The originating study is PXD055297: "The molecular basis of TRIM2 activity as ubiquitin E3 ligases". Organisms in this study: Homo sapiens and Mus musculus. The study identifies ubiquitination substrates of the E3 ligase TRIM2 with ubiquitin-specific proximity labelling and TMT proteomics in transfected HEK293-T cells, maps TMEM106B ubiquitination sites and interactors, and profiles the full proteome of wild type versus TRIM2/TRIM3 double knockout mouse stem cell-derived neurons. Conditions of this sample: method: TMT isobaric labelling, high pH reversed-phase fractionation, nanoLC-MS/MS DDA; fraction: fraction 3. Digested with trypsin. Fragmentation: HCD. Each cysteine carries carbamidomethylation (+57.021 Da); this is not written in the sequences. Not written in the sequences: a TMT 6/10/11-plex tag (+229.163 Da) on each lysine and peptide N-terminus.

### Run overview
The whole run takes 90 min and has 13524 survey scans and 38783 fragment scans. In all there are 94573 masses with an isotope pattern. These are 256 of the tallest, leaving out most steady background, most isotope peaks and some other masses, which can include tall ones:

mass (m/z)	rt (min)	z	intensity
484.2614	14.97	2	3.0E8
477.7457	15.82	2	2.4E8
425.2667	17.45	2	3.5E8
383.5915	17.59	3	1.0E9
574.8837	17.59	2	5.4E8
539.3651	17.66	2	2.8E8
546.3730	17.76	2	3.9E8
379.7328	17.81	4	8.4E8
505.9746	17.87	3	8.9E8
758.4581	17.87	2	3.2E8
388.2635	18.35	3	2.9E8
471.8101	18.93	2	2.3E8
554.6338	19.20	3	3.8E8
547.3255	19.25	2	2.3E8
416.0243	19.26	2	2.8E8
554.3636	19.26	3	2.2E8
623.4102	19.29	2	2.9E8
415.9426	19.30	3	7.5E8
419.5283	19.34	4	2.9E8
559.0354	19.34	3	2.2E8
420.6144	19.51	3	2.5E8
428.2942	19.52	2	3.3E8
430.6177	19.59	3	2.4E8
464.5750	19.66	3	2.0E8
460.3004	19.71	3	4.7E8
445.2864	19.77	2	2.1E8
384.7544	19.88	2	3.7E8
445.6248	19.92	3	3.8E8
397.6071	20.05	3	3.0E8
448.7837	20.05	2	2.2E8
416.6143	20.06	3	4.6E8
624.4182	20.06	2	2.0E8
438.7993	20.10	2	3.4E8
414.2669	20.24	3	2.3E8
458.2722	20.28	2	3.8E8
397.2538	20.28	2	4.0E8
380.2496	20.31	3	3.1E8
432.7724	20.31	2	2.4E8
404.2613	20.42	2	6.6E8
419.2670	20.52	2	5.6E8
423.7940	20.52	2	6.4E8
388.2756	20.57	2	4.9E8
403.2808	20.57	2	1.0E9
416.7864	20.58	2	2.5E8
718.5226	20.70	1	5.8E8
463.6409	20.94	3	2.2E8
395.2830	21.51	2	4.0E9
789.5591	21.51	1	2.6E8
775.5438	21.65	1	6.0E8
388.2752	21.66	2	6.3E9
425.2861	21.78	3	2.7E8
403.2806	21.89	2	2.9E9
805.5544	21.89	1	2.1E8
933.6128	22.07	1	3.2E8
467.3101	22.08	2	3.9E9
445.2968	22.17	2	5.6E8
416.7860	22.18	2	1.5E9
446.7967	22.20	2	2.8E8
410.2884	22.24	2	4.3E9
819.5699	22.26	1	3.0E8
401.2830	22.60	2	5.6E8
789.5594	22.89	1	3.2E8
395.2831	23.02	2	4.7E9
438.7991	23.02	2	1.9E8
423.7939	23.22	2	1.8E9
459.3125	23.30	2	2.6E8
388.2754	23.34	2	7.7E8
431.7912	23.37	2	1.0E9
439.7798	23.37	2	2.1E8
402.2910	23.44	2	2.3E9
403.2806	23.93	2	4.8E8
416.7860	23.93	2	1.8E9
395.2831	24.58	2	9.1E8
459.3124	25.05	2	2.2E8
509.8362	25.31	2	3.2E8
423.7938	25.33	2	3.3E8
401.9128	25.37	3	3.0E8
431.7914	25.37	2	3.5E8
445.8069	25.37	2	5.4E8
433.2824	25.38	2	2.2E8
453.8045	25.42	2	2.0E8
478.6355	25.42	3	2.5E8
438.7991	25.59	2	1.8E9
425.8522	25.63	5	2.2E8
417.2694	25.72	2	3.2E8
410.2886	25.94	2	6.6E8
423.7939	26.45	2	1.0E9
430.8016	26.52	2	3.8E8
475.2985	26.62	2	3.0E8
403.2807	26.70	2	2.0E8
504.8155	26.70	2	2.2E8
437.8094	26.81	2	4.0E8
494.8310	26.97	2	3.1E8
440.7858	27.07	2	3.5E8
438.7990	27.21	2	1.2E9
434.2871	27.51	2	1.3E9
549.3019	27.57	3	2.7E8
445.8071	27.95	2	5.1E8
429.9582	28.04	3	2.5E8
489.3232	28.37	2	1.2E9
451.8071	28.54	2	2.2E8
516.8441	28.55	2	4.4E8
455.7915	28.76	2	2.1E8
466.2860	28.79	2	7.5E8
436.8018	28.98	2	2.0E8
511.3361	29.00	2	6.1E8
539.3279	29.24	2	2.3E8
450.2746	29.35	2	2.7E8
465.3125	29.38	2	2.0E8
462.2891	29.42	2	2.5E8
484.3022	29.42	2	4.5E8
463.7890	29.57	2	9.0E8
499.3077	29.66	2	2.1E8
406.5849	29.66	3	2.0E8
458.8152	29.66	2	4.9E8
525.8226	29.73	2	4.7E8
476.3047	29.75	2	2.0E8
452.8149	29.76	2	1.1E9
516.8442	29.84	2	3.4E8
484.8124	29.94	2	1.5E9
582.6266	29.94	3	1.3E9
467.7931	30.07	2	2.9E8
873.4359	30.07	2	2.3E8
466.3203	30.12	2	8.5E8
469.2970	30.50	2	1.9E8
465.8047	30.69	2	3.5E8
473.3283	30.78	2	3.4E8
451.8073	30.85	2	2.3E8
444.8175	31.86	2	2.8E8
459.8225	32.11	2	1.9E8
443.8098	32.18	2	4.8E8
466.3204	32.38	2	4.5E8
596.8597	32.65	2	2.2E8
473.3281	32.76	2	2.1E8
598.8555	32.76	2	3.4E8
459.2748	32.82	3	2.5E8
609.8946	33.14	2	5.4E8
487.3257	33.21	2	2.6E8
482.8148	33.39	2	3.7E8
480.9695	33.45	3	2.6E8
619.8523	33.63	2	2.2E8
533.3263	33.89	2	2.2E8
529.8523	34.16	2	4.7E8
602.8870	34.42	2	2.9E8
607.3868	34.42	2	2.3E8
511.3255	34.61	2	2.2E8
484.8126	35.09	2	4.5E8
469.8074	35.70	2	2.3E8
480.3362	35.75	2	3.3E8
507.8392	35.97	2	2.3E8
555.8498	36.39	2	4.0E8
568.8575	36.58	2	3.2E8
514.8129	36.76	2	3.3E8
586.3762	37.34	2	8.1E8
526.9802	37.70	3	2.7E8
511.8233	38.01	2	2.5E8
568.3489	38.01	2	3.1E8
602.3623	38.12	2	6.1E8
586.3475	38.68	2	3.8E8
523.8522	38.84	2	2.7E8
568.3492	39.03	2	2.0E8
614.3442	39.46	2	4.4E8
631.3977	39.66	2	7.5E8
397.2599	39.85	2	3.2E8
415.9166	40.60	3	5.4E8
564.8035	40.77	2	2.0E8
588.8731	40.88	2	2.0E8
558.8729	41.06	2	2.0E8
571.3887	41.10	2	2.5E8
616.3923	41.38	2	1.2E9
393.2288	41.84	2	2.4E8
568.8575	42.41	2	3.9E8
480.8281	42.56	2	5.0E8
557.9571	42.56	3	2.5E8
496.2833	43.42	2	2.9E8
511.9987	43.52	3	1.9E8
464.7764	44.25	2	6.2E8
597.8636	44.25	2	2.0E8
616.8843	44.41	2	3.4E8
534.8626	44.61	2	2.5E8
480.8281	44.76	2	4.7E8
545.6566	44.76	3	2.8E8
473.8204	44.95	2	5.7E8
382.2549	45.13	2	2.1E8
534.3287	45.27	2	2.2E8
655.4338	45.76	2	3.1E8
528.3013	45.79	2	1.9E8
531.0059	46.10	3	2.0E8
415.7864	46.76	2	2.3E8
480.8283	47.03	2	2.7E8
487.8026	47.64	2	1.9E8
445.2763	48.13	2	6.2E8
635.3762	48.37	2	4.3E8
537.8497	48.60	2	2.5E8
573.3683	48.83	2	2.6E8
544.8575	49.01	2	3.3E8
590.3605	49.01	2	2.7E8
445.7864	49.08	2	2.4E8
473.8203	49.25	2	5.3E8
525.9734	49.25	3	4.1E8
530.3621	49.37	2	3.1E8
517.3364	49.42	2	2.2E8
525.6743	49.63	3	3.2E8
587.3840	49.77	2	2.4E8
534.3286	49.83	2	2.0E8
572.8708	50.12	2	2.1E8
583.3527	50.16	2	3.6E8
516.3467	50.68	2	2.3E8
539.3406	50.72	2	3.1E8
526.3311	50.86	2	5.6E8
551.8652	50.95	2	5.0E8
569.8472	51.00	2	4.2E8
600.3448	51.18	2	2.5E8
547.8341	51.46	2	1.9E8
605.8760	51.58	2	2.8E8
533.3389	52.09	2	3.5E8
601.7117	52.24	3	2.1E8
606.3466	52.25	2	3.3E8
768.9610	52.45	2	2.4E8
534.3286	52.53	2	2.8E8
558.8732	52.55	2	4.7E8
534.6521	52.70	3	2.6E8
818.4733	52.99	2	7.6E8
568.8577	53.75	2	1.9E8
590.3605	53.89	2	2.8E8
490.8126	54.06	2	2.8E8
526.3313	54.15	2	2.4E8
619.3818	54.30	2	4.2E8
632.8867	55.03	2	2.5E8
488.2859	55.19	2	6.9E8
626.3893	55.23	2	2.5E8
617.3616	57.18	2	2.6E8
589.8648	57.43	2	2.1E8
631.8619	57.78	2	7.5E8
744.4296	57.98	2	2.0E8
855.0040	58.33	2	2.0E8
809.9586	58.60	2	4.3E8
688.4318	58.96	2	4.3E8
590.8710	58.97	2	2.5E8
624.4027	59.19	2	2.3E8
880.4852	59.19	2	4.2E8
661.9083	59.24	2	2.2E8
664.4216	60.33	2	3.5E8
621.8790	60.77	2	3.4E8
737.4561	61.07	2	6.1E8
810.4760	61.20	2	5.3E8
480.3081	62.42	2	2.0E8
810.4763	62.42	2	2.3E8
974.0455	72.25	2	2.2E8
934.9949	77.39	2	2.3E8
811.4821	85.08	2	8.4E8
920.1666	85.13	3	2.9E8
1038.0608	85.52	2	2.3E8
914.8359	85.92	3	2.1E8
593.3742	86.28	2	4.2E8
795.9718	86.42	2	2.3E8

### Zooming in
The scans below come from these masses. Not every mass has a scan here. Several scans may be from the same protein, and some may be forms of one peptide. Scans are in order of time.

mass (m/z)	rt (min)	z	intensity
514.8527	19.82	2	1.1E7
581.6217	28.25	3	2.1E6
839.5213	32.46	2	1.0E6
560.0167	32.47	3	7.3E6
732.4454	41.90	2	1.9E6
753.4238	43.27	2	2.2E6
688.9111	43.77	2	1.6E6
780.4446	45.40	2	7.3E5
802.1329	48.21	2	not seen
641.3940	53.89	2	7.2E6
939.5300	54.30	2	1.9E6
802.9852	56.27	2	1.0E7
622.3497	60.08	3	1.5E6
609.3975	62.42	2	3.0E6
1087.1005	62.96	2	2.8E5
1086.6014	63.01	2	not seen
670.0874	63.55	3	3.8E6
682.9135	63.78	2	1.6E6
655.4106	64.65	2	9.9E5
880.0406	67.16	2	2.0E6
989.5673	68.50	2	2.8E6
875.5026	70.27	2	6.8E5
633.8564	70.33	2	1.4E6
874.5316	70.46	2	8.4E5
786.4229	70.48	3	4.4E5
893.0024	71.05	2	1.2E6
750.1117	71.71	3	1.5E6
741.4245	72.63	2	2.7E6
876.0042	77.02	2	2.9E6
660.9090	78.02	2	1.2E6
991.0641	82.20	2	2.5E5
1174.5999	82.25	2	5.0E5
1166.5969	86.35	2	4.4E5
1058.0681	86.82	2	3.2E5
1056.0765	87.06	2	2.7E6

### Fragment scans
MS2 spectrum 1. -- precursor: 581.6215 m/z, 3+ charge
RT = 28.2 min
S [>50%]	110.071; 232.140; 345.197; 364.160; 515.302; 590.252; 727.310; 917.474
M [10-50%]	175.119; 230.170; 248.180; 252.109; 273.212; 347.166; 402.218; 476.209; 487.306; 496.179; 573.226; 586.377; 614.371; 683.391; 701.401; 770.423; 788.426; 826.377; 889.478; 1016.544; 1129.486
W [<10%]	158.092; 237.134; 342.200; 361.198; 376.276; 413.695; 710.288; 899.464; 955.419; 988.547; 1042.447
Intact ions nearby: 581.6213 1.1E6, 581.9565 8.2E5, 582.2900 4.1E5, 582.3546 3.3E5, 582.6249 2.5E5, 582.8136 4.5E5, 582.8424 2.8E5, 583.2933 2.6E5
Interpretation: N(deam)GLVSSEVHNEDGR (firm, 99%)
Peaks accounted for:
* 110.071 = Imm-H
* 158.092 = y1-NH3
* 175.119 = y1
* 230.170 = cleaved tag
* 232.140 = y2
* 237.134 = int VH
* 252.109 = int HN
* 345.197 = b1
* 347.166 = y3
* 364.160 = y6++
* 402.218 = b2
* 413.695 = y7++
* 476.209 = y4
* 487.306 = a3
* 496.179 = int HNED
* 515.302 = b3
* 573.226 = y5-NH3
* 586.377 = a4
* 590.252 = y5
* 614.371 = b4
* 683.391 = b5-H2O
* 701.401 = b5
* 710.288 = y6-NH3
* 727.310 = y6
* 770.423 = b6-H2O
* 788.426 = b6
* 826.377 = y7
* 889.478 = a7
* 899.464 = b7-H2O
* 917.474 = b7
* 955.419 = y8
* 988.547 = a8
* 1016.544 = b8
* 1042.447 = y9
* 1129.486 = y10

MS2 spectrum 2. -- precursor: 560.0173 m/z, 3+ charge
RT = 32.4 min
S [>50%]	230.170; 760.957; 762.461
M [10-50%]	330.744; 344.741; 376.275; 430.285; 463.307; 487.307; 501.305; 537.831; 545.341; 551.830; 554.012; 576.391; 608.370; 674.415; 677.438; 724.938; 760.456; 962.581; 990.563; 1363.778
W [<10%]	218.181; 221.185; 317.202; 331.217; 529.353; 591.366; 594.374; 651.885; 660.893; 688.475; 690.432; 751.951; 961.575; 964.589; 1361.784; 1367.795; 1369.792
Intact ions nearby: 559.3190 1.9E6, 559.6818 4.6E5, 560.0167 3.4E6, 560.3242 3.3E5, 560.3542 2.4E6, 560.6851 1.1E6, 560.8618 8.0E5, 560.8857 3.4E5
Interpretation: TKPSETLSK (firm, 99%)
Peaks accounted for:
* 230.170 = cleaved tag
* 331.217 = b1
* 344.741 = b2++
* 376.275 = y1
* 463.307 = y2
* 501.305 = b5++
* 551.830 = b6++
* 554.012 = prec-H2O+++
* 576.391 = y3
* 608.370 = b7++
* 651.885 = b8++
* 674.415 = y8++
* 677.438 = y4
* 688.475 = b2
* 990.563 = y7

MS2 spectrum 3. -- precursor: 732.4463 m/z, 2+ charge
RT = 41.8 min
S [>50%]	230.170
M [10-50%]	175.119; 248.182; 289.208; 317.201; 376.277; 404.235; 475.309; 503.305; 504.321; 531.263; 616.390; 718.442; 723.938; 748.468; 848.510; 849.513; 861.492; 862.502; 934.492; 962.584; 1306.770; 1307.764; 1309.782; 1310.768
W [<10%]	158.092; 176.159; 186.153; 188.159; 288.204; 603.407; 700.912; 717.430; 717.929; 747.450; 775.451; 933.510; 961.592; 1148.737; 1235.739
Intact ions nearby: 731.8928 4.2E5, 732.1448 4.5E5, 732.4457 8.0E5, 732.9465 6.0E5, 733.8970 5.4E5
Interpretation: SSVITGSVQK (firm, 99%)
Peaks accounted for:
* 230.170 = cleaved tag
* 289.208 = a1
* 317.201 = b1
* 376.277 = y1
* 404.235 = b2
* 475.309 = a3
* 503.305 = b3
* 603.407 = y3
* 616.390 = b4
* 717.430 = b5
* 723.938 = prec-NH3++
* 848.510 = y6
* 861.492 = b7
* 862.502 = b7 13C
* 961.592 = y7

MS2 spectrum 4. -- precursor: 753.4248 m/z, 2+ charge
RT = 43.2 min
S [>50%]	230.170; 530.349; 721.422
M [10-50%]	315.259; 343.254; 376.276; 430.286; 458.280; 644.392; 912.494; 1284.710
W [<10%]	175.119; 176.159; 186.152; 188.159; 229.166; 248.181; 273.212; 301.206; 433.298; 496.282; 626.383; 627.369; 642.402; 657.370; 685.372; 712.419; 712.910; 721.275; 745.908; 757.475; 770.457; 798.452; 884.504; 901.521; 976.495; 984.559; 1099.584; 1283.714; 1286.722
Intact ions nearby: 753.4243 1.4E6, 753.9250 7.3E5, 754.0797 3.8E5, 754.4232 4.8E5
Interpretation: IDM(ox)GSLNPGK (firm, 99%)
Peaks accounted for:
* 230.170 = cleaved tag
* 315.259 = a1
* 343.254 = b1
* 376.276 = y1
* 430.286 = a2
* 433.298 = y2
* 458.280 = b2
* 530.349 = y3
* 626.383 = y4-H2O
* 627.369 = y4-NH3
* 644.392 = y4
* 685.372 = b5-CH4SO
* 721.422 = prec-CH4SO++
* 757.475 = y5
* 798.452 = b6-CH4SO
* 884.504 = y7-NH3
* 901.521 = y7
* 912.494 = b7-CH4SO
* 976.495 = b7
* 984.559 = y8-CH4SO

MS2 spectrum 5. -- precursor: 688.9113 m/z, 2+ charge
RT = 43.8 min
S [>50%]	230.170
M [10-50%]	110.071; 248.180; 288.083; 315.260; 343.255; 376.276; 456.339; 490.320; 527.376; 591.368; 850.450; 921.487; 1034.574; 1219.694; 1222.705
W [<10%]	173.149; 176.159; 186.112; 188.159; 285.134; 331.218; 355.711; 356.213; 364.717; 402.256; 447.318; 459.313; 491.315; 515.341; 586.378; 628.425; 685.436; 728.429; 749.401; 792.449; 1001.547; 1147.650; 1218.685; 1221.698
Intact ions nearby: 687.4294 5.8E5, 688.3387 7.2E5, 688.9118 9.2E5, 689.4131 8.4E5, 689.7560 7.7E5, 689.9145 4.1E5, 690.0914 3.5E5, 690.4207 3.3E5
Interpretation: LLATGSNDK (firm, 99%)
Peaks accounted for:
* 230.170 = cleaved tag
* 315.260 = a1
* 343.255 = b1
* 376.276 = y1
* 456.339 = b2
* 527.376 = b3
* 628.425 = b4
* 749.401 = y5
* 850.450 = y6
* 921.487 = y7
* 1001.547 = b8
* 1034.574 = y8

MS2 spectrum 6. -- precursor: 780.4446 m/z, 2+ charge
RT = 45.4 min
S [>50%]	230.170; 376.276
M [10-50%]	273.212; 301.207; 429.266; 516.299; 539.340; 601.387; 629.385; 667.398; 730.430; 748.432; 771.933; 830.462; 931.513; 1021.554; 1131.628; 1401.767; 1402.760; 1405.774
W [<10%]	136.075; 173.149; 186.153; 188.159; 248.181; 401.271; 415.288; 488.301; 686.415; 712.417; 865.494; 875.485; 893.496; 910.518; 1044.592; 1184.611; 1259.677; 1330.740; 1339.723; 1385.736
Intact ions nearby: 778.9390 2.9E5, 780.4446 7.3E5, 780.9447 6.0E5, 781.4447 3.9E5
Interpretation: AQSLTYQYK (firm, 99%)
Peaks accounted for:
* 136.075 = Imm-Y
* 230.170 = cleaved tag
* 273.212 = a1
* 301.207 = b1
* 376.276 = y1
* 401.271 = a2
* 429.266 = b2
* 488.301 = a3
* 516.299 = b3
* 539.340 = y2
* 601.387 = a4
* 629.385 = b4
* 667.398 = y3
* 712.417 = b5-H2O
* 730.430 = b5
* 771.933 = prec-NH3++
* 830.462 = y4
* 865.494 = a6
* 875.485 = b6-H2O
* 893.496 = b6
* 931.513 = y5
* 1021.554 = b7
* 1044.592 = y6
* 1131.628 = y7
* 1184.611 = b8
* 1259.677 = y8

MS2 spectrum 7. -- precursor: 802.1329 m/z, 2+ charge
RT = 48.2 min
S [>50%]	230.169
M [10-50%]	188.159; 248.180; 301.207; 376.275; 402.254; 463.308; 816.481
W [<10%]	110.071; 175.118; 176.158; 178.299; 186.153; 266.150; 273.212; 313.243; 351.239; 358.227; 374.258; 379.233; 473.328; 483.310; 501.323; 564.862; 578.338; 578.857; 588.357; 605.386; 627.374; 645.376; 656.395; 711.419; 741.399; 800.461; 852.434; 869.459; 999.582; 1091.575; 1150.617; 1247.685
Interpretation: unidentified
Some peaks fit a peptide that may have been co-isolated: ATVSGPGKPPAIQYDSK (3+, m/z 801.80): y1 376.275, b2 402.254, y2 463.308, b3 501.323, y3 578.338, b4 588.357, b5 645.376, y4 741.399, y5 869.459, y9 1247.685

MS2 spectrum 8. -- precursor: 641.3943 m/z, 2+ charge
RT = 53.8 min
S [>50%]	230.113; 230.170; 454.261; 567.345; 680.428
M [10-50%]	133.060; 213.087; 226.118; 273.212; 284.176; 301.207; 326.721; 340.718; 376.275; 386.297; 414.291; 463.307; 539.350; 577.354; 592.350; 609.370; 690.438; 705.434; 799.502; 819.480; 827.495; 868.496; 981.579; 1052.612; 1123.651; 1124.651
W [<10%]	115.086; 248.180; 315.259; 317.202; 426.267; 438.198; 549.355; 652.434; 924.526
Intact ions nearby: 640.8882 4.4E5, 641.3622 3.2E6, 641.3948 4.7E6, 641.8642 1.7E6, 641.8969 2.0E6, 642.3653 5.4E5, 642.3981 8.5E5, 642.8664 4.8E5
Interpretation: ALYLESK (fair, 65%) / AIYLESK (speculative, 35%)
Peaks accounted for (first sequence):
* 230.170 = cleaved tag
* 273.212 = a1
* 301.207 = b1
* 376.275 = y1
* 386.297 = a2
* 414.291 = b2
* 463.307 = y2
* 549.355 = a3
* 577.354 = b3
* 592.350 = y3
* 690.438 = b4
* 705.434 = y4
* 819.480 = b5
* 868.496 = y5
* 981.579 = y6

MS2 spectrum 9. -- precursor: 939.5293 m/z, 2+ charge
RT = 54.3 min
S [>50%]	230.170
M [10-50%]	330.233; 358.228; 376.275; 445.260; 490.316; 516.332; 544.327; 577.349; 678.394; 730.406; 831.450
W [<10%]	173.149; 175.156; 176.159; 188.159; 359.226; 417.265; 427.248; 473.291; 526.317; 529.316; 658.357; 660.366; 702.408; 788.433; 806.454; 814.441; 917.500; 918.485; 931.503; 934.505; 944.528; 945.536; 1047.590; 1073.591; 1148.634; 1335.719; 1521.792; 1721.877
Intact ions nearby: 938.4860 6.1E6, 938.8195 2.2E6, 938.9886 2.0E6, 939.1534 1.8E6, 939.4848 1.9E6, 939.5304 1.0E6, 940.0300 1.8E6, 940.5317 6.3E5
Interpretation: QSVWTLQQTSNK (firm, 99%)
Peaks accounted for:
* 230.170 = cleaved tag
* 330.233 = a1
* 358.228 = b1
* 376.275 = y1
* 417.265 = a2
* 427.248 = b2-H2O
* 445.260 = b2
* 473.291 = y2-NH3
* 490.316 = y2
* 516.332 = a3
* 526.317 = b3-H2O
* 544.327 = b3
* 577.349 = y3
* 678.394 = y4
* 702.408 = a4
* 730.406 = b4
* 788.433 = y5-H2O
* 806.454 = y5
* 831.450 = b5
* 934.505 = y6
* 944.528 = b6
* 1047.590 = y7
* 1148.634 = y8

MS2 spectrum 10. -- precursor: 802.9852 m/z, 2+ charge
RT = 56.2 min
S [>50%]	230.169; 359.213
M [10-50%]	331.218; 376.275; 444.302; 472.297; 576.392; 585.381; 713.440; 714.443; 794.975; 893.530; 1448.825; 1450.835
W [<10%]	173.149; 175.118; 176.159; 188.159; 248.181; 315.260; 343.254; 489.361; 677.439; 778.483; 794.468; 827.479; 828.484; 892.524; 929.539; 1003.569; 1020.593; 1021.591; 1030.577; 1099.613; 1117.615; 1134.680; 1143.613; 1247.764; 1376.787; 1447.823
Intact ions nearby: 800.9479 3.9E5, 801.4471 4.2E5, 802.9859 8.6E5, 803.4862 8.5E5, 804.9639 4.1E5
Interpretation: EILQNTTSLK (firm, 99%)
Peaks accounted for:
* 230.169 = cleaved tag
* 331.218 = a1
* 359.213 = b1
* 376.275 = y1
* 444.302 = a2
* 472.297 = b2
* 489.361 = y2
* 576.392 = y3
* 585.381 = b3
* 677.439 = y4
* 713.440 = b4
* 778.483 = y5
* 794.468 = prec-NH3++
* 827.479 = b5
* 828.484 = b5 13C
* 892.524 = y6
* 1003.569 = y7-NH3
* 1020.593 = y7

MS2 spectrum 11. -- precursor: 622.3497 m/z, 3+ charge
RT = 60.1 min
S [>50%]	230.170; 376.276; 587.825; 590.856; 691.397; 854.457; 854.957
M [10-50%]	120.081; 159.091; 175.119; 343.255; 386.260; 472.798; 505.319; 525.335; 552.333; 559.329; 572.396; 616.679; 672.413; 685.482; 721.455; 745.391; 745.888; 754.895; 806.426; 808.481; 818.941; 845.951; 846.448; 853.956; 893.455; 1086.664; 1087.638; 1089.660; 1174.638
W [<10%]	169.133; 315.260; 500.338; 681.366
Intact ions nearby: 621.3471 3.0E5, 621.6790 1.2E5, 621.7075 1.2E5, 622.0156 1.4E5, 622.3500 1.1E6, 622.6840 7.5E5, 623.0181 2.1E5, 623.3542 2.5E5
Interpretation: GVRPVSFSDWEK (firm, 99%)
Peaks accounted for:
* 120.081 = Imm-F
* 159.091 = Imm-W
* 230.170 = cleaved tag
* 376.276 = y1
* 386.260 = b2
* 505.319 = y2
* 525.335 = b3-NH3
* 587.825 = b9++
* 616.679 = prec-NH3+++
* 691.397 = y3
* 721.455 = b5-NH3
* 745.391 = b11++
* 745.888 = b11++ 13C
* 806.426 = y4
* 808.481 = b6-NH3
* 893.455 = y5
* 1174.638 = b9

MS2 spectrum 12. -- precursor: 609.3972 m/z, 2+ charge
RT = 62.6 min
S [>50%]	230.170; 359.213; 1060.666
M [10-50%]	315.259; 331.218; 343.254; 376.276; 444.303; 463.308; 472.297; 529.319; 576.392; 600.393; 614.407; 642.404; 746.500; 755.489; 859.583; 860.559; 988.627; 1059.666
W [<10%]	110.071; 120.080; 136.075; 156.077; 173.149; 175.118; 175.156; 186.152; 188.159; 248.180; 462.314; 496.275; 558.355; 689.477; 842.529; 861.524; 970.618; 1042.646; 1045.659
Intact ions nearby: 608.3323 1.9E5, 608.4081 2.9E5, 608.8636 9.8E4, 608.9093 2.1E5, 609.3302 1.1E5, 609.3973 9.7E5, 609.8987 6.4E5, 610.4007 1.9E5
Interpretation: ELGILSK (firm, 99%)
Peaks accounted for:
* 230.170 = cleaved tag
* 331.218 = a1
* 359.213 = b1
* 376.276 = y1
* 444.303 = a2
* 463.308 = y2
* 472.297 = b2
* 529.319 = b3
* 576.392 = y3
* 600.393 = prec-H2O++
* 614.407 = a4
* 642.404 = b4
* 689.477 = y4
* 746.500 = y5
* 755.489 = b5
* 859.583 = y6

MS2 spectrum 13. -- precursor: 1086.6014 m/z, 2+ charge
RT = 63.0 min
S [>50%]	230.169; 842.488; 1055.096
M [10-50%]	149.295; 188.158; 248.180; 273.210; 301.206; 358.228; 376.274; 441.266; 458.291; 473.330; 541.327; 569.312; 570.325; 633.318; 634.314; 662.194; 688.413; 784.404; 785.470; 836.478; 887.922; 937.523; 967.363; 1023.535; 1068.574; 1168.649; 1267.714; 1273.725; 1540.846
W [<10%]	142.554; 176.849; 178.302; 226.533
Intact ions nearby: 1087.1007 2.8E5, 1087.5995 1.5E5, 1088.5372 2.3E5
Interpretation: AGM(ox)QPGLTMVVGPPGTGK (good, 85%)
Peaks accounted for:
* 230.169 = cleaved tag
* 273.210 = a1
* 301.206 = b1
* 358.228 = b2
* 376.274 = y1
* 441.266 = b3-CH4SO
* 633.318 = b4
* 688.413 = y5
* 785.470 = y6
* 836.478 = b7-CH4SO
* 842.488 = y7
* 937.523 = b8-CH4SO
* 1068.574 = b9-CH4SO

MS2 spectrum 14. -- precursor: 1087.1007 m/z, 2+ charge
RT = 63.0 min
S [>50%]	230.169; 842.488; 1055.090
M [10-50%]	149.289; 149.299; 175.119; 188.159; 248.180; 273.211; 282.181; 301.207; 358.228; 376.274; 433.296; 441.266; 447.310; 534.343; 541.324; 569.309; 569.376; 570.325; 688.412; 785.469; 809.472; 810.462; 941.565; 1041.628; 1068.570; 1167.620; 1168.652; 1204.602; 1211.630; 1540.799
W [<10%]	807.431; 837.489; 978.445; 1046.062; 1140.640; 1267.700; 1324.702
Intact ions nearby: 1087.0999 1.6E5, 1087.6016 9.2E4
Interpretation: AGMQPGLTM(ox)VVGPPGTGK as its M+1 isotope (fair, 65%) / AGM(ox)QPGLTMVVGPPGTGK as its M+1 isotope (speculative, 25%) / AGMQP(ox)GLTMVVGPPGTGK as its M+1 isotope (speculative, 10%)
Peaks accounted for (first sequence):
* 230.169 = cleaved tag
* 273.211 = a1
* 301.207 = b1
* 358.228 = b2
* 376.274 = y1
* 433.296 = y2
* 534.343 = y3
* 688.412 = y5
* 785.469 = y6
* 842.488 = y7
* 941.565 = y8
* 1068.570 = b9-CH4SO

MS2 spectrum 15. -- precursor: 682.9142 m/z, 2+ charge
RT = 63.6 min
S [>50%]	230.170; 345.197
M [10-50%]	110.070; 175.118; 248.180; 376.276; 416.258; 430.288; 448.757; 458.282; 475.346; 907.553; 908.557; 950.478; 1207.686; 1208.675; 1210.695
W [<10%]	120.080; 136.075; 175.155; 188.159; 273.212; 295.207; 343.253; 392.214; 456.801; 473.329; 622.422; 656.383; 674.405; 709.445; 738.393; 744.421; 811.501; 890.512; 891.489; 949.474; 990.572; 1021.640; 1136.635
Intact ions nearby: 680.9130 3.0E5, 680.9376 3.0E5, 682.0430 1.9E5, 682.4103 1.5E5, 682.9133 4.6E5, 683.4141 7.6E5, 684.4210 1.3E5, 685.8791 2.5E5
Interpretation: DLPTSFVK (firm, 99%)
Peaks accounted for:
* 120.080 = Imm-F
* 230.170 = cleaved tag
* 345.197 = b1
* 376.276 = y1
* 430.288 = a2
* 458.282 = b2
* 475.346 = y2
* 656.383 = b4
* 674.405 = prec-NH3++
* 709.445 = y4
* 890.512 = y6-NH3
* 907.553 = y6

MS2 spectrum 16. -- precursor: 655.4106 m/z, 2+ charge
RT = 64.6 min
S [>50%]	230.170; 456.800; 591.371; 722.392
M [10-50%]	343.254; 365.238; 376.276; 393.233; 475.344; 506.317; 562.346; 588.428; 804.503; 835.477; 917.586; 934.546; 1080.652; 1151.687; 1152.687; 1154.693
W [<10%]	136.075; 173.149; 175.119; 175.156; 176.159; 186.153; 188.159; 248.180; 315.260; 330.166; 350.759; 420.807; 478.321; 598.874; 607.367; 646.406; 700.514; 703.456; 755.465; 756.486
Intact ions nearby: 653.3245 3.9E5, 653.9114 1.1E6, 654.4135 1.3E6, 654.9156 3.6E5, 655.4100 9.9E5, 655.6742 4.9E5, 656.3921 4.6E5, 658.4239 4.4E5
Interpretation: YITDIVK (firm, 99%)
Peaks accounted for:
* 136.075 = Imm-Y
* 230.170 = cleaved tag
* 330.166 = int ITD
* 365.238 = a1
* 376.276 = y1
* 393.233 = b1
* 475.344 = y2
* 478.321 = a2
* 506.317 = b2
* 588.428 = y3
* 607.367 = b3
* 646.406 = prec-H2O++
* 703.456 = y4
* 722.392 = b4
* 804.503 = y5
* 835.477 = b5
* 917.586 = y6
* 934.546 = b6

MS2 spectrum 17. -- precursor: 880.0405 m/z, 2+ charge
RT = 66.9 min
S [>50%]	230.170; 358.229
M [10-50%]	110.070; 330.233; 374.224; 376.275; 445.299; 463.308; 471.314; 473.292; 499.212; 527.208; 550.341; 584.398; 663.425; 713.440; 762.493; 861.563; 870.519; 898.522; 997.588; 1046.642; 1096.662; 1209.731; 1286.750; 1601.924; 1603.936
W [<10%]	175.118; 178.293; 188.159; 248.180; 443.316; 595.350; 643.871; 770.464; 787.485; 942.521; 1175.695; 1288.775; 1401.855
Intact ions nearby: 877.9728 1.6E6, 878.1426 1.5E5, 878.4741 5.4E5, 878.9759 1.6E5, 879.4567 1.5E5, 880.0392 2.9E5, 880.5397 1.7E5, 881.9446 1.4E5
Interpretation: QLLEGQVVLSSK (firm, 99%)
Peaks accounted for:
* 230.170 = cleaved tag
* 330.233 = a1
* 358.229 = b1
* 376.275 = y1
* 443.316 = a2
* 445.299 = y2-H2O
* 463.308 = y2
* 471.314 = b2
* 550.341 = y3
* 584.398 = b3
* 663.425 = y4
* 713.440 = b4
* 762.493 = y5
* 770.464 = b5
* 861.563 = y6
* 898.522 = b6
* 997.588 = b7
* 1046.642 = y8
* 1096.662 = b8
* 1175.695 = y9
* 1288.775 = y10
* 1401.855 = y11

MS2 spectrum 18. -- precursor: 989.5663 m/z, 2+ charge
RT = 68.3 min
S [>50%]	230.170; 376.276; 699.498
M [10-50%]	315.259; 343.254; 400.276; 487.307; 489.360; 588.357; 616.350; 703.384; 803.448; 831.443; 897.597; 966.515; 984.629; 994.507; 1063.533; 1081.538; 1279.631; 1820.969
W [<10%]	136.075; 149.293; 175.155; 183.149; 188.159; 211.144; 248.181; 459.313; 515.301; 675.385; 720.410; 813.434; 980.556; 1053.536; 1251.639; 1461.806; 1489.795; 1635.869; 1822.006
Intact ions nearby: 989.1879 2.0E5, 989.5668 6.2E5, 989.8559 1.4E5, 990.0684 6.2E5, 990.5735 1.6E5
Interpretation: LGSESQYSPTPLLK (firm, 99%)
Peaks accounted for:
* 136.075 = Imm-Y
* 183.149 = int PL-CO
* 211.144 = int PL
* 230.170 = cleaved tag
* 315.259 = a1
* 343.254 = b1
* 376.276 = y1
* 400.276 = b2
* 459.313 = a3
* 487.307 = b3
* 489.360 = y2
* 588.357 = a4
* 616.350 = b4
* 675.385 = a5
* 699.498 = y4
* 703.384 = b5
* 803.448 = a6
* 813.434 = b6-H2O
* 831.443 = b6
* 897.597 = y6
* 966.515 = a7
* 980.556 = prec-H2O++
* 984.629 = y7
* 994.507 = b7
* 1053.536 = a8
* 1063.533 = b8-H2O
* 1081.538 = b8
* 1251.639 = a10
* 1279.631 = b10
* 1635.869 = y13

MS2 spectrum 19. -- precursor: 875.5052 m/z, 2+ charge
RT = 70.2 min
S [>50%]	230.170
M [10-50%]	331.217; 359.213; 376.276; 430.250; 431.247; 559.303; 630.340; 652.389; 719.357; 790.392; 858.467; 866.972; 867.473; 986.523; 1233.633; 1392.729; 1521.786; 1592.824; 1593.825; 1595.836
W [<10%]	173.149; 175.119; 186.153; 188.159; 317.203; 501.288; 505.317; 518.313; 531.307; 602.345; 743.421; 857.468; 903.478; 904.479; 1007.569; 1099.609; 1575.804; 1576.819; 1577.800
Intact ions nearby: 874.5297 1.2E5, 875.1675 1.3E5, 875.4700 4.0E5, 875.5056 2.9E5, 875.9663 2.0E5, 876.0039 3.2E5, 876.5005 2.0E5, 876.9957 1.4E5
Interpretation: SNQALNQLFEK (good, 90%)
Peaks accounted for:
* 230.170 = cleaved tag
* 317.203 = b1
* 376.276 = y1
* 431.247 = b2
* 505.317 = y2
* 531.307 = a3
* 559.303 = b3
* 602.345 = a4
* 630.340 = b4
* 652.389 = y3
* 743.421 = b5
* 857.468 = b6
* 1007.569 = y6

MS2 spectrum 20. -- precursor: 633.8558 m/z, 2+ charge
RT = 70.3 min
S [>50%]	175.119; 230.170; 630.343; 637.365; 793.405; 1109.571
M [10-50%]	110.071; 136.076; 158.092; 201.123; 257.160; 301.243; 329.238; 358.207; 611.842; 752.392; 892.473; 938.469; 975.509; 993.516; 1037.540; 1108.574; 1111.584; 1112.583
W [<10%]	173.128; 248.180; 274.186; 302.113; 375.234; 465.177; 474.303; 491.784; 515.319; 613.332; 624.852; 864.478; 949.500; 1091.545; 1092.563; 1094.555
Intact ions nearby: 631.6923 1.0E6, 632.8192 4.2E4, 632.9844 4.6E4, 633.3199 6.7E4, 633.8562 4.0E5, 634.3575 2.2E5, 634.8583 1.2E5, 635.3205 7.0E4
Interpretation: VWDYVTVR (firm, 99%)
Peaks accounted for:
* 136.076 = Imm-Y
* 158.092 = y1-NH3
* 173.128 = int VT-CO
* 175.119 = y1
* 201.123 = int VT
* 230.170 = cleaved tag
* 257.160 = y2-NH3
* 274.186 = y2
* 301.243 = a1
* 302.113 = int WD
* 329.238 = b1
* 358.207 = y3-NH3
* 375.234 = y3
* 465.177 = int WDY
* 474.303 = y4
* 515.319 = b2
* 624.852 = prec-H2O++
* 630.343 = b3
* 637.365 = y5
* 752.392 = y6
* 793.405 = b4
* 864.478 = a5
* 892.473 = b5
* 938.469 = y7
* 975.509 = b6-H2O
* 993.516 = b6

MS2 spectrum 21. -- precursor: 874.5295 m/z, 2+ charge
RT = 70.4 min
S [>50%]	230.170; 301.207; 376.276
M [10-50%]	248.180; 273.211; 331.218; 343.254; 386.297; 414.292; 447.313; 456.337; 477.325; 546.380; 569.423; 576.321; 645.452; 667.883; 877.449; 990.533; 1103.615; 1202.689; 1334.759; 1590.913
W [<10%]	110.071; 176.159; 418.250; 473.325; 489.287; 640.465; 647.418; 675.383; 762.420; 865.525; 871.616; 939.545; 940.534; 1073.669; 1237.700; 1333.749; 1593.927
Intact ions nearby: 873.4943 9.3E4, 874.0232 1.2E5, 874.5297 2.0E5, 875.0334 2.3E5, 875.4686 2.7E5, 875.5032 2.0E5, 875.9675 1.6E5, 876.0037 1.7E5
Interpretation: TSASVSDIIVVAK (firm, 99%)
Peaks accounted for:
* 230.170 = cleaved tag
* 331.218 = b1
* 376.276 = y1
* 418.250 = b2
* 447.313 = y2
* 489.287 = b3
* 546.380 = y3
* 576.321 = b4
* 645.452 = y4
* 675.383 = b5
* 762.420 = b6
* 865.525 = prec-H2O++
* 871.616 = y6
* 877.449 = b7
* 990.533 = b8
* 1073.669 = y8
* 1103.615 = b9
* 1202.689 = b10

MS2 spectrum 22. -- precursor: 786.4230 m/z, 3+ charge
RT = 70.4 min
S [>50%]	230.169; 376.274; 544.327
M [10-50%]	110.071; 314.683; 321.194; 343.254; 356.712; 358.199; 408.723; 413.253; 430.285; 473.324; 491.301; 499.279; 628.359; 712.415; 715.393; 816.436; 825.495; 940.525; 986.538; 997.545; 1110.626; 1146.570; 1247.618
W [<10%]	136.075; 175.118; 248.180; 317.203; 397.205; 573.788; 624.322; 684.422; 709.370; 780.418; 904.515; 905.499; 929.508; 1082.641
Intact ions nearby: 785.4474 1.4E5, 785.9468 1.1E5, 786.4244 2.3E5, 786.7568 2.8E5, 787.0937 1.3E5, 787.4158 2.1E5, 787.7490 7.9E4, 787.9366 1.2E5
Interpretation: SLNPALDGLTCGLTSHDK (firm, 99%)
Peaks accounted for:
* 110.071 = Imm-H
* 230.169 = cleaved tag
* 314.683 = y3++
* 317.203 = b1
* 358.199 = y4++
* 376.274 = y1
* 397.205 = int PALD
* 408.723 = y5++
* 430.285 = b2
* 491.301 = y2
* 544.327 = b3
* 573.788 = y8++
* 628.359 = y3
* 684.422 = a5
* 709.370 = y11++
* 712.415 = b5
* 715.393 = y4
* 780.418 = prec-H2O+++
* 816.436 = y5
* 825.495 = b6
* 940.525 = b7
* 986.538 = y7
* 997.545 = b8
* 1082.641 = a9
* 1110.626 = b9
* 1146.570 = y8
* 1247.618 = y9

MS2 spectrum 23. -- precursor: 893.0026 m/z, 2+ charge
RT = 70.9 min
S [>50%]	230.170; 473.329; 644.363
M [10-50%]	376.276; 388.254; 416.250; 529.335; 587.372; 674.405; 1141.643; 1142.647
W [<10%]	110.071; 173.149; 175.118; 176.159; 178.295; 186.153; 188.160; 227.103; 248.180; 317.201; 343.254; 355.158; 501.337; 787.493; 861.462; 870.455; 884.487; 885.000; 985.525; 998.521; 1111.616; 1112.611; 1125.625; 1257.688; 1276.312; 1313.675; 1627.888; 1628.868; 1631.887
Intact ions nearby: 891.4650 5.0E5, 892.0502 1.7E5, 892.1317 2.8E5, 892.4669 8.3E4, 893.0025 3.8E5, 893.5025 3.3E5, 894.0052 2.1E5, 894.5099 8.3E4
Interpretation: WIDPEQLSNPK (firm, 99%)
Peaks accounted for:
* 227.103 = int PE
* 230.170 = cleaved tag
* 376.276 = y1
* 388.254 = a1
* 416.250 = b1
* 473.329 = y2
* 501.337 = a2
* 529.335 = b2
* 587.372 = y3
* 644.363 = b3
* 674.405 = y4
* 787.493 = y5
* 870.455 = b5
* 884.487 = prec-NH3++
* 998.521 = b6
* 1141.643 = y8

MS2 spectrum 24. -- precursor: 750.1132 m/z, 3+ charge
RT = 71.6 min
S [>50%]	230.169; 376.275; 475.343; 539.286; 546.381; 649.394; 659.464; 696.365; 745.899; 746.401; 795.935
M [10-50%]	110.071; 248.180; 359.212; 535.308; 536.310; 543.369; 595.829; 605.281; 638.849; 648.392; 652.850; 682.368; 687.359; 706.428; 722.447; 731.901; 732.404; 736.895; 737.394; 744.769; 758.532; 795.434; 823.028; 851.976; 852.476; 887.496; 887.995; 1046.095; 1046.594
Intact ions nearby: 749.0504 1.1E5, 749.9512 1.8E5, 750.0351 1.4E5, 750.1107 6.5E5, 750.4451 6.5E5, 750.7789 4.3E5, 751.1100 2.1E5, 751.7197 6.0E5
Interpretation: EMDKDLNSVVIAVK (firm, 99%)
Peaks accounted for:
* 230.169 = cleaved tag
* 359.212 = b1
* 376.275 = y1
* 475.343 = y2
* 539.286 = b5++
* 546.381 = y3
* 595.829 = b6++
* 605.281 = b3
* 652.850 = b7++
* 659.464 = y4
* 687.359 = b8-H2O++
* 696.365 = b8++
* 736.895 = b9-H2O++
* 737.394 = b9-H2O++ 13C
* 745.899 = b9++
* 746.401 = b9++ 13C
* 758.532 = y5
* 795.434 = b10++
* 795.935 = b10++ 13C
* 851.976 = b11++
* 852.476 = b11++ 13C
* 887.496 = b12++
* 887.995 = b12++ 13C

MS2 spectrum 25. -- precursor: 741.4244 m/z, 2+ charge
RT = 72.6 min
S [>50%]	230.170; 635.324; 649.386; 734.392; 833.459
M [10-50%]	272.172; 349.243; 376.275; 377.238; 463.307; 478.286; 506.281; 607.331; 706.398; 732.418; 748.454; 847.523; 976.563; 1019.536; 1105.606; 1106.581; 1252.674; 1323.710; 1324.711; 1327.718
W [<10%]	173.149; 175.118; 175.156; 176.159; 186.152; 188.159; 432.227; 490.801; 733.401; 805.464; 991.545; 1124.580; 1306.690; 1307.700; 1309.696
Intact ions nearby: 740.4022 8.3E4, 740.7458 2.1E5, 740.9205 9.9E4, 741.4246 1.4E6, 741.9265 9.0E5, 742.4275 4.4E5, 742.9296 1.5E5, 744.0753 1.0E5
Interpretation: FEEVVWSK (firm, 99%)
Peaks accounted for:
* 230.170 = cleaved tag
* 349.243 = a1
* 376.275 = y1
* 377.238 = b1
* 463.307 = y2
* 478.286 = a2
* 506.281 = b2
* 607.331 = a3
* 635.324 = b3
* 649.386 = y3
* 706.398 = a4
* 732.418 = prec-H2O++
* 734.392 = b4
* 748.454 = y4
* 805.464 = a5
* 833.459 = b5
* 847.523 = y5
* 976.563 = y6
* 991.545 = a6
* 1019.536 = b6
* 1105.606 = y7
* 1106.581 = b7

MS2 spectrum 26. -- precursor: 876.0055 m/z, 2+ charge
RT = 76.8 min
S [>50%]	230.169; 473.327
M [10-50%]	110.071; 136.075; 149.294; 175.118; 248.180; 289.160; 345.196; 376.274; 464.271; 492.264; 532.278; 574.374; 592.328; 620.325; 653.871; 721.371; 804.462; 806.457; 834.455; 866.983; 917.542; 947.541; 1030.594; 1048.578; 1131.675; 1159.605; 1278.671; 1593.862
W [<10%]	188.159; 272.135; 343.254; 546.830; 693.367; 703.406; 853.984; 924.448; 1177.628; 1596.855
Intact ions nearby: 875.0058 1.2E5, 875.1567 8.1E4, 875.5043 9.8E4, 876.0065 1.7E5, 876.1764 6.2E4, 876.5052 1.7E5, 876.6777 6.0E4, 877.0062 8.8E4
Interpretation: DFQTLLTETPK (firm, 99%)
Peaks accounted for:
* 230.169 = cleaved tag
* 345.196 = b1
* 376.274 = y1
* 464.271 = a2
* 473.327 = y2
* 492.264 = b2
* 574.374 = y3
* 592.328 = a3
* 620.325 = b3
* 703.406 = y4
* 721.371 = b4
* 804.462 = y5
* 806.457 = a5
* 834.455 = b5
* 866.983 = prec-H2O++
* 917.542 = y6
* 947.541 = b6
* 1048.578 = b7
* 1131.675 = y8
* 1159.605 = b8-H2O
* 1177.628 = b8
* 1278.671 = b9

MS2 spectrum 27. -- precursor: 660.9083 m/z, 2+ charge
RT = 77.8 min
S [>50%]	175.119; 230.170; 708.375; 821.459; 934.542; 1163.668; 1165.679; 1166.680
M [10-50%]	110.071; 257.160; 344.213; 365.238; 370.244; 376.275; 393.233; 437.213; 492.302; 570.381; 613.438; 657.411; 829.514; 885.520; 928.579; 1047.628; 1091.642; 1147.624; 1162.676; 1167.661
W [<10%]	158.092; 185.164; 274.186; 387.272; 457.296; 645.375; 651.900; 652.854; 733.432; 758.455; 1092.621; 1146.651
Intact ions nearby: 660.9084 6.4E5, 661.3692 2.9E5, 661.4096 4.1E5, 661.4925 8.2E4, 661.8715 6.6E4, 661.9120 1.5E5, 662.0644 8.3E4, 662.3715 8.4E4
Interpretation: YVSELILVR (firm, 99%)
Peaks accounted for:
* 158.092 = y1-NH3
* 175.119 = y1
* 230.170 = cleaved tag
* 257.160 = y2-NH3
* 274.186 = y2
* 365.238 = a1
* 370.244 = y3-NH3
* 387.272 = y3
* 393.233 = b1
* 492.302 = b2
* 613.438 = y5
* 651.900 = prec-H2O++
* 708.375 = b4
* 821.459 = b5
* 829.514 = y7
* 928.579 = y8
* 934.542 = b6
* 1047.628 = b7
Probable second peptide in the scan: NLLSLDFDR (2+, m/z 661.37): y3 437.213, b2 457.296, b3 570.381, b4 657.411, b6 885.520, b8 1147.624

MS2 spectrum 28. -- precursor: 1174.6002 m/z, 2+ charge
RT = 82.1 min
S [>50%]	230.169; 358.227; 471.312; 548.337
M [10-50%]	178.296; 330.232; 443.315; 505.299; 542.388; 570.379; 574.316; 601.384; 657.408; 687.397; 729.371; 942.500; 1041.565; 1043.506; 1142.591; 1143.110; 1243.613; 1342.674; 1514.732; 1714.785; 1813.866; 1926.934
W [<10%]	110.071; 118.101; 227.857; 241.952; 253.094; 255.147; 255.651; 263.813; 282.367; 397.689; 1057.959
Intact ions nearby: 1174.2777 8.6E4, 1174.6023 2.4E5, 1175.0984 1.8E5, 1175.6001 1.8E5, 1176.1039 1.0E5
Interpretation: QLVSSM(ox)DVAETNVFFYPR (good, 90%)
Peaks accounted for:
* 230.169 = cleaved tag
* 255.147 = y2-NH3
* 330.232 = a1
* 358.227 = b1
* 443.315 = a2
* 471.312 = b2
* 542.388 = a3
* 570.379 = b3
* 657.408 = b4
* 729.371 = y5
* 1142.591 = prec-CH4SO++
* 1243.613 = y10
* 1342.674 = y11
* 1813.866 = y16-CH4SO

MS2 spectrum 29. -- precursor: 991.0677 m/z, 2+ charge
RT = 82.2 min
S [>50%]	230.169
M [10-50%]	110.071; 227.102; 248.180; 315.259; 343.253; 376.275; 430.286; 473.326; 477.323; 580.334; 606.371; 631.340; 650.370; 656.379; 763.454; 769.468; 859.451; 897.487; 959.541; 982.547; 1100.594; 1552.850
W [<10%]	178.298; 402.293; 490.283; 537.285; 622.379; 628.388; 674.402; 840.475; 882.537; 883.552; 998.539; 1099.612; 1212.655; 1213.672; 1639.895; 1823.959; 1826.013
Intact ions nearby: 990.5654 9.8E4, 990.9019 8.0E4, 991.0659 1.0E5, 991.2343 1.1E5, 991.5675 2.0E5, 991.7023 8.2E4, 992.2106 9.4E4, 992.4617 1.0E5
Interpretation: LSPELLTTGSFETK (firm, 99%)
Peaks accounted for:
* 230.169 = cleaved tag
* 315.259 = a1
* 343.253 = b1
* 376.275 = y1
* 402.293 = a2
* 430.286 = b2
* 477.323 = y2
* 606.371 = y3
* 628.388 = a4
* 656.379 = b4
* 769.468 = b5
* 840.475 = y5
* 882.537 = b6
* 897.487 = y6
* 982.547 = prec-NH3++
* 998.539 = y7
* 1212.655 = y9

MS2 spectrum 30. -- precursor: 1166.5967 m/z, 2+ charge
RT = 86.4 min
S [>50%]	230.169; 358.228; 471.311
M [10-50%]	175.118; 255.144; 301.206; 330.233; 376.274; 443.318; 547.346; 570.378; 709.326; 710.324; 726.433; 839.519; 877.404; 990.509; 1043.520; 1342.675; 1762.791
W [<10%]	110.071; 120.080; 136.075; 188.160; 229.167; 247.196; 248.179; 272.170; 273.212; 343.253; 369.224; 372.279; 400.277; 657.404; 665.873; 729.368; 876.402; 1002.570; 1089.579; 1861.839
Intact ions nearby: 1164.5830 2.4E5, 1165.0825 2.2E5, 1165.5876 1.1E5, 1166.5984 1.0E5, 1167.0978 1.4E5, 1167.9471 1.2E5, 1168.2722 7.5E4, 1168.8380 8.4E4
Against scan 28, this peptide measures about 16.01 Da lighter. Shared peaks include that scan's b1, b2, b3, b4, y5 and y11.
Interpretation: QLVSSMDVAETNVFFYPR (firm, 99%)
Peaks accounted for:
* 120.080 = Imm-F
* 136.075 = Imm-Y
* 175.118 = y1
* 230.169 = cleaved tag
* 255.144 = y2-NH3
* 272.170 = y2
* 330.233 = a1
* 358.228 = b1
* 443.318 = a2
* 471.311 = b2
* 570.378 = b3
* 657.404 = b4
* 726.433 = b5-H2O
* 729.368 = y5
* 990.509 = b7
* 1043.520 = y8
* 1089.579 = b8
* 1342.675 = y11
* 1762.791 = y15

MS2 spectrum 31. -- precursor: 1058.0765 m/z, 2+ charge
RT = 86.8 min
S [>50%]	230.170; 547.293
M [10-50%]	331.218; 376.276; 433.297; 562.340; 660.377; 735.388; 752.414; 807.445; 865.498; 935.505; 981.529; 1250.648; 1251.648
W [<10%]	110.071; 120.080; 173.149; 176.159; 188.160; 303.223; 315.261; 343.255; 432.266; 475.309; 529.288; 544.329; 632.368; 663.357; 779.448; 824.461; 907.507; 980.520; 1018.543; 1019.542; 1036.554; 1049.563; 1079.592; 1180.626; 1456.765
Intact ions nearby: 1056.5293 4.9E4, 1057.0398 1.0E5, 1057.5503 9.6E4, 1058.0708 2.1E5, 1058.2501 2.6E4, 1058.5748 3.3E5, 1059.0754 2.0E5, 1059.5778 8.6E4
Interpretation: TTDIFQTVDLW(kyn)EGK (good, 90%)
Peaks accounted for:
* 120.080 = Imm-F
* 230.170 = cleaved tag
* 303.223 = a1
* 331.218 = b1
* 376.276 = y1
* 432.266 = b2
* 433.297 = y2
* 529.288 = b3-H2O
* 544.329 = y3-H2O
* 547.293 = b3
* 562.340 = y3
* 660.377 = b4
* 735.388 = y4-NH3
* 752.414 = y4
* 779.448 = a5
* 807.445 = b5
* 865.498 = y5
* 907.507 = a6
* 935.505 = b6
* 980.520 = y6
* 981.529 = y6 13C
* 1018.543 = b7-H2O
* 1019.542 = b7-H2O 13C
* 1036.554 = b7
* 1049.563 = prec-NH3++
* 1079.592 = y7
* 1250.648 = b9
* 1251.648 = b9 13C

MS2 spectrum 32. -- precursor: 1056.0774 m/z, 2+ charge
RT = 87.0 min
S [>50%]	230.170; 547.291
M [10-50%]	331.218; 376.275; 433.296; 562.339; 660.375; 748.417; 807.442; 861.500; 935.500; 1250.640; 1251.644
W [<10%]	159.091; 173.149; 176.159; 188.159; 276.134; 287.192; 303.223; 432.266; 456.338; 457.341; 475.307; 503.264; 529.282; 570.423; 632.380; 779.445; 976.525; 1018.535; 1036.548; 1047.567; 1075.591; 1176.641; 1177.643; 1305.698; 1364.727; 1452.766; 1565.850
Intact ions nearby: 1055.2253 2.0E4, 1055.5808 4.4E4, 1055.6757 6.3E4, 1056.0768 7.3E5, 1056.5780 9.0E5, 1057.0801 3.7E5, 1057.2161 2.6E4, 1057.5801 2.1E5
Compared with scan 31, the neutral mass is about 4.00 Da lighter. Recurring here: scan 31's b4, b5, b6, b7, b9, y1, y2 and y3. Shifted by that mass: scan 31's y4 to 748.417, y5 to 861.500, y6 to 976.525, y7 to 1075.591.
Interpretation: TTDIFQTVDLWEGK (firm, 99%)
Peaks accounted for:
* 159.091 = Imm-W
* 230.170 = cleaved tag
* 276.134 = int FQ
* 303.223 = a1
* 331.218 = b1
* 376.275 = y1
* 432.266 = b2
* 433.296 = y2
* 529.282 = b3-H2O
* 547.291 = b3
* 562.339 = y3
* 632.380 = a4
* 660.375 = b4
* 748.417 = y4
* 779.445 = a5
* 807.442 = b5
* 861.500 = y5
* 935.500 = b6
* 976.525 = y6
* 1018.535 = b7-H2O
* 1036.548 = b7
* 1047.567 = prec-NH3++
* 1075.591 = y7
* 1176.641 = y8
* 1177.643 = y8 13C
* 1250.640 = b9
* 1251.644 = b9 13C

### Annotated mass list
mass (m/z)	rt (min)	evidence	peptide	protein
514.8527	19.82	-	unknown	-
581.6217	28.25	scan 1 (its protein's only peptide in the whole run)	N(deam)GLVSSEVHNEDGR	Tmem106b (rests on one peptide)
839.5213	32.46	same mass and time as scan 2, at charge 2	TKPSETLSK	Utp20
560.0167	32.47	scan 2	TKPSETLSK	Utp20
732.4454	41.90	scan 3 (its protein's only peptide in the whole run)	SSVITGSVQK	Akap11 (rests on one peptide)
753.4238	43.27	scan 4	IDM(ox)GSLNPGK	Hk2
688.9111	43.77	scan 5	LLATGSNDK	Wdr47
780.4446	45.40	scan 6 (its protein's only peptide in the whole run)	AQSLTYQYK	Elp6 (rests on one peptide)
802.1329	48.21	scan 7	unknown	-
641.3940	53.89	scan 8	ALYLESK (I or L uncertain)	Utp20 (or a close relative)
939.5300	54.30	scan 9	QSVWTLQQTSNK	Prom1
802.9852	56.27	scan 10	EILQNTTSLK	Utp20
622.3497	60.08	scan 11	GVRPVSFSDWEK	Fdxr
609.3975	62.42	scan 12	ELGILSK	Utp20
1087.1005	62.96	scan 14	AGMQPGLTM(ox)VVGPPGTGK as its M+1 isotope (site uncertain)	Aqr
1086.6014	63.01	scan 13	AGM(ox)QPGLTMVVGPPGTGK	Aqr
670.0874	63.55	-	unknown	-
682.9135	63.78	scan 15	DLPTSFVK	Pi4ka
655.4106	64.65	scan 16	YITDIVK	Utp20
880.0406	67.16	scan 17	QLLEGQVVLSSK	Utp20
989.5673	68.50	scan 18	LGSESQYSPTPLLK	Utp20
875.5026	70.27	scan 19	SNQALNQLFEK	Aqr
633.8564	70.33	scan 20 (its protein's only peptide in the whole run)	VWDYVTVR	Scpep1 (rests on one peptide)
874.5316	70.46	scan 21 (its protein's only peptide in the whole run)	TSASVSDIIVVAK	Tmem98 (rests on one peptide)
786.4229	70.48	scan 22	SLNPALDGLTCGLTSHDK	Wdr47
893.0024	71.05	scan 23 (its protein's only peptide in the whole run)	WIDPEQLSNPK	Zic2 (rests on one peptide)
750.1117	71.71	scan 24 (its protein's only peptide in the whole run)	EMDKDLNSVVIAVK	Pacs1 (rests on one peptide)
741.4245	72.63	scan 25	FEEVVWSK	Nlgn2
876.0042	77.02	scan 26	DFQTLLTETPK	Prom1
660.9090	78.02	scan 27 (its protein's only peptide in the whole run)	YVSELILVR	Pdgfrb (rests on one peptide)
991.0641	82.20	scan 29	LSPELLTTGSFETK	Hk2
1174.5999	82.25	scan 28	QLVSSM(ox)DVAETNVFFYPR	Sec24c
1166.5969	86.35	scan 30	QLVSSMDVAETNVFFYPR	Sec24c
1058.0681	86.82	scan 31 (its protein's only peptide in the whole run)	TTDIFQTVDLW(kyn)EGK	Tagln3 (or a close relative) (rests on one peptide)
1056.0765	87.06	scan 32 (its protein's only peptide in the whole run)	TTDIFQTVDLWEGK	Tagln3 (or a close relative) (rests on one peptide)

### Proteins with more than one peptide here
- Scans 2, 8, 10, 12, 16, 17 and 18: 7 peptides of Small subunit processome component 20 homolog (Utp20, Q5XG71). These scans cover residues 931-937, 1192-1205, 1332-1338, 1425-1431, 1595-1606, 1986-1995 and 2455-2463 of its 2788 residues. 1 of the peptides could also come from a close relative.
- Scans 4 and 29: 2 peptides of Hexokinase-2 (Hk2, O08528). These scans cover residues 281-290 and 324-337 of its 917 residues.
- Scans 5 and 22: 2 peptides of WD repeat-containing protein 47 (Wdr47, Q8CGF6). These scans cover residues 312-329 and 676-684 of its 920 residues.
- Scans 9 and 26: 2 peptides of Prominin-1 (Prom1, O54990). These scans cover residues 201-211 and 699-710 of its 867 residues.
- Scans 13, 14 and 19: 2 peptides of RNA helicase aquarius (Aqr, Q8CFQ3). These scans cover residues 812-829 and 855-865 of its 1481 residues.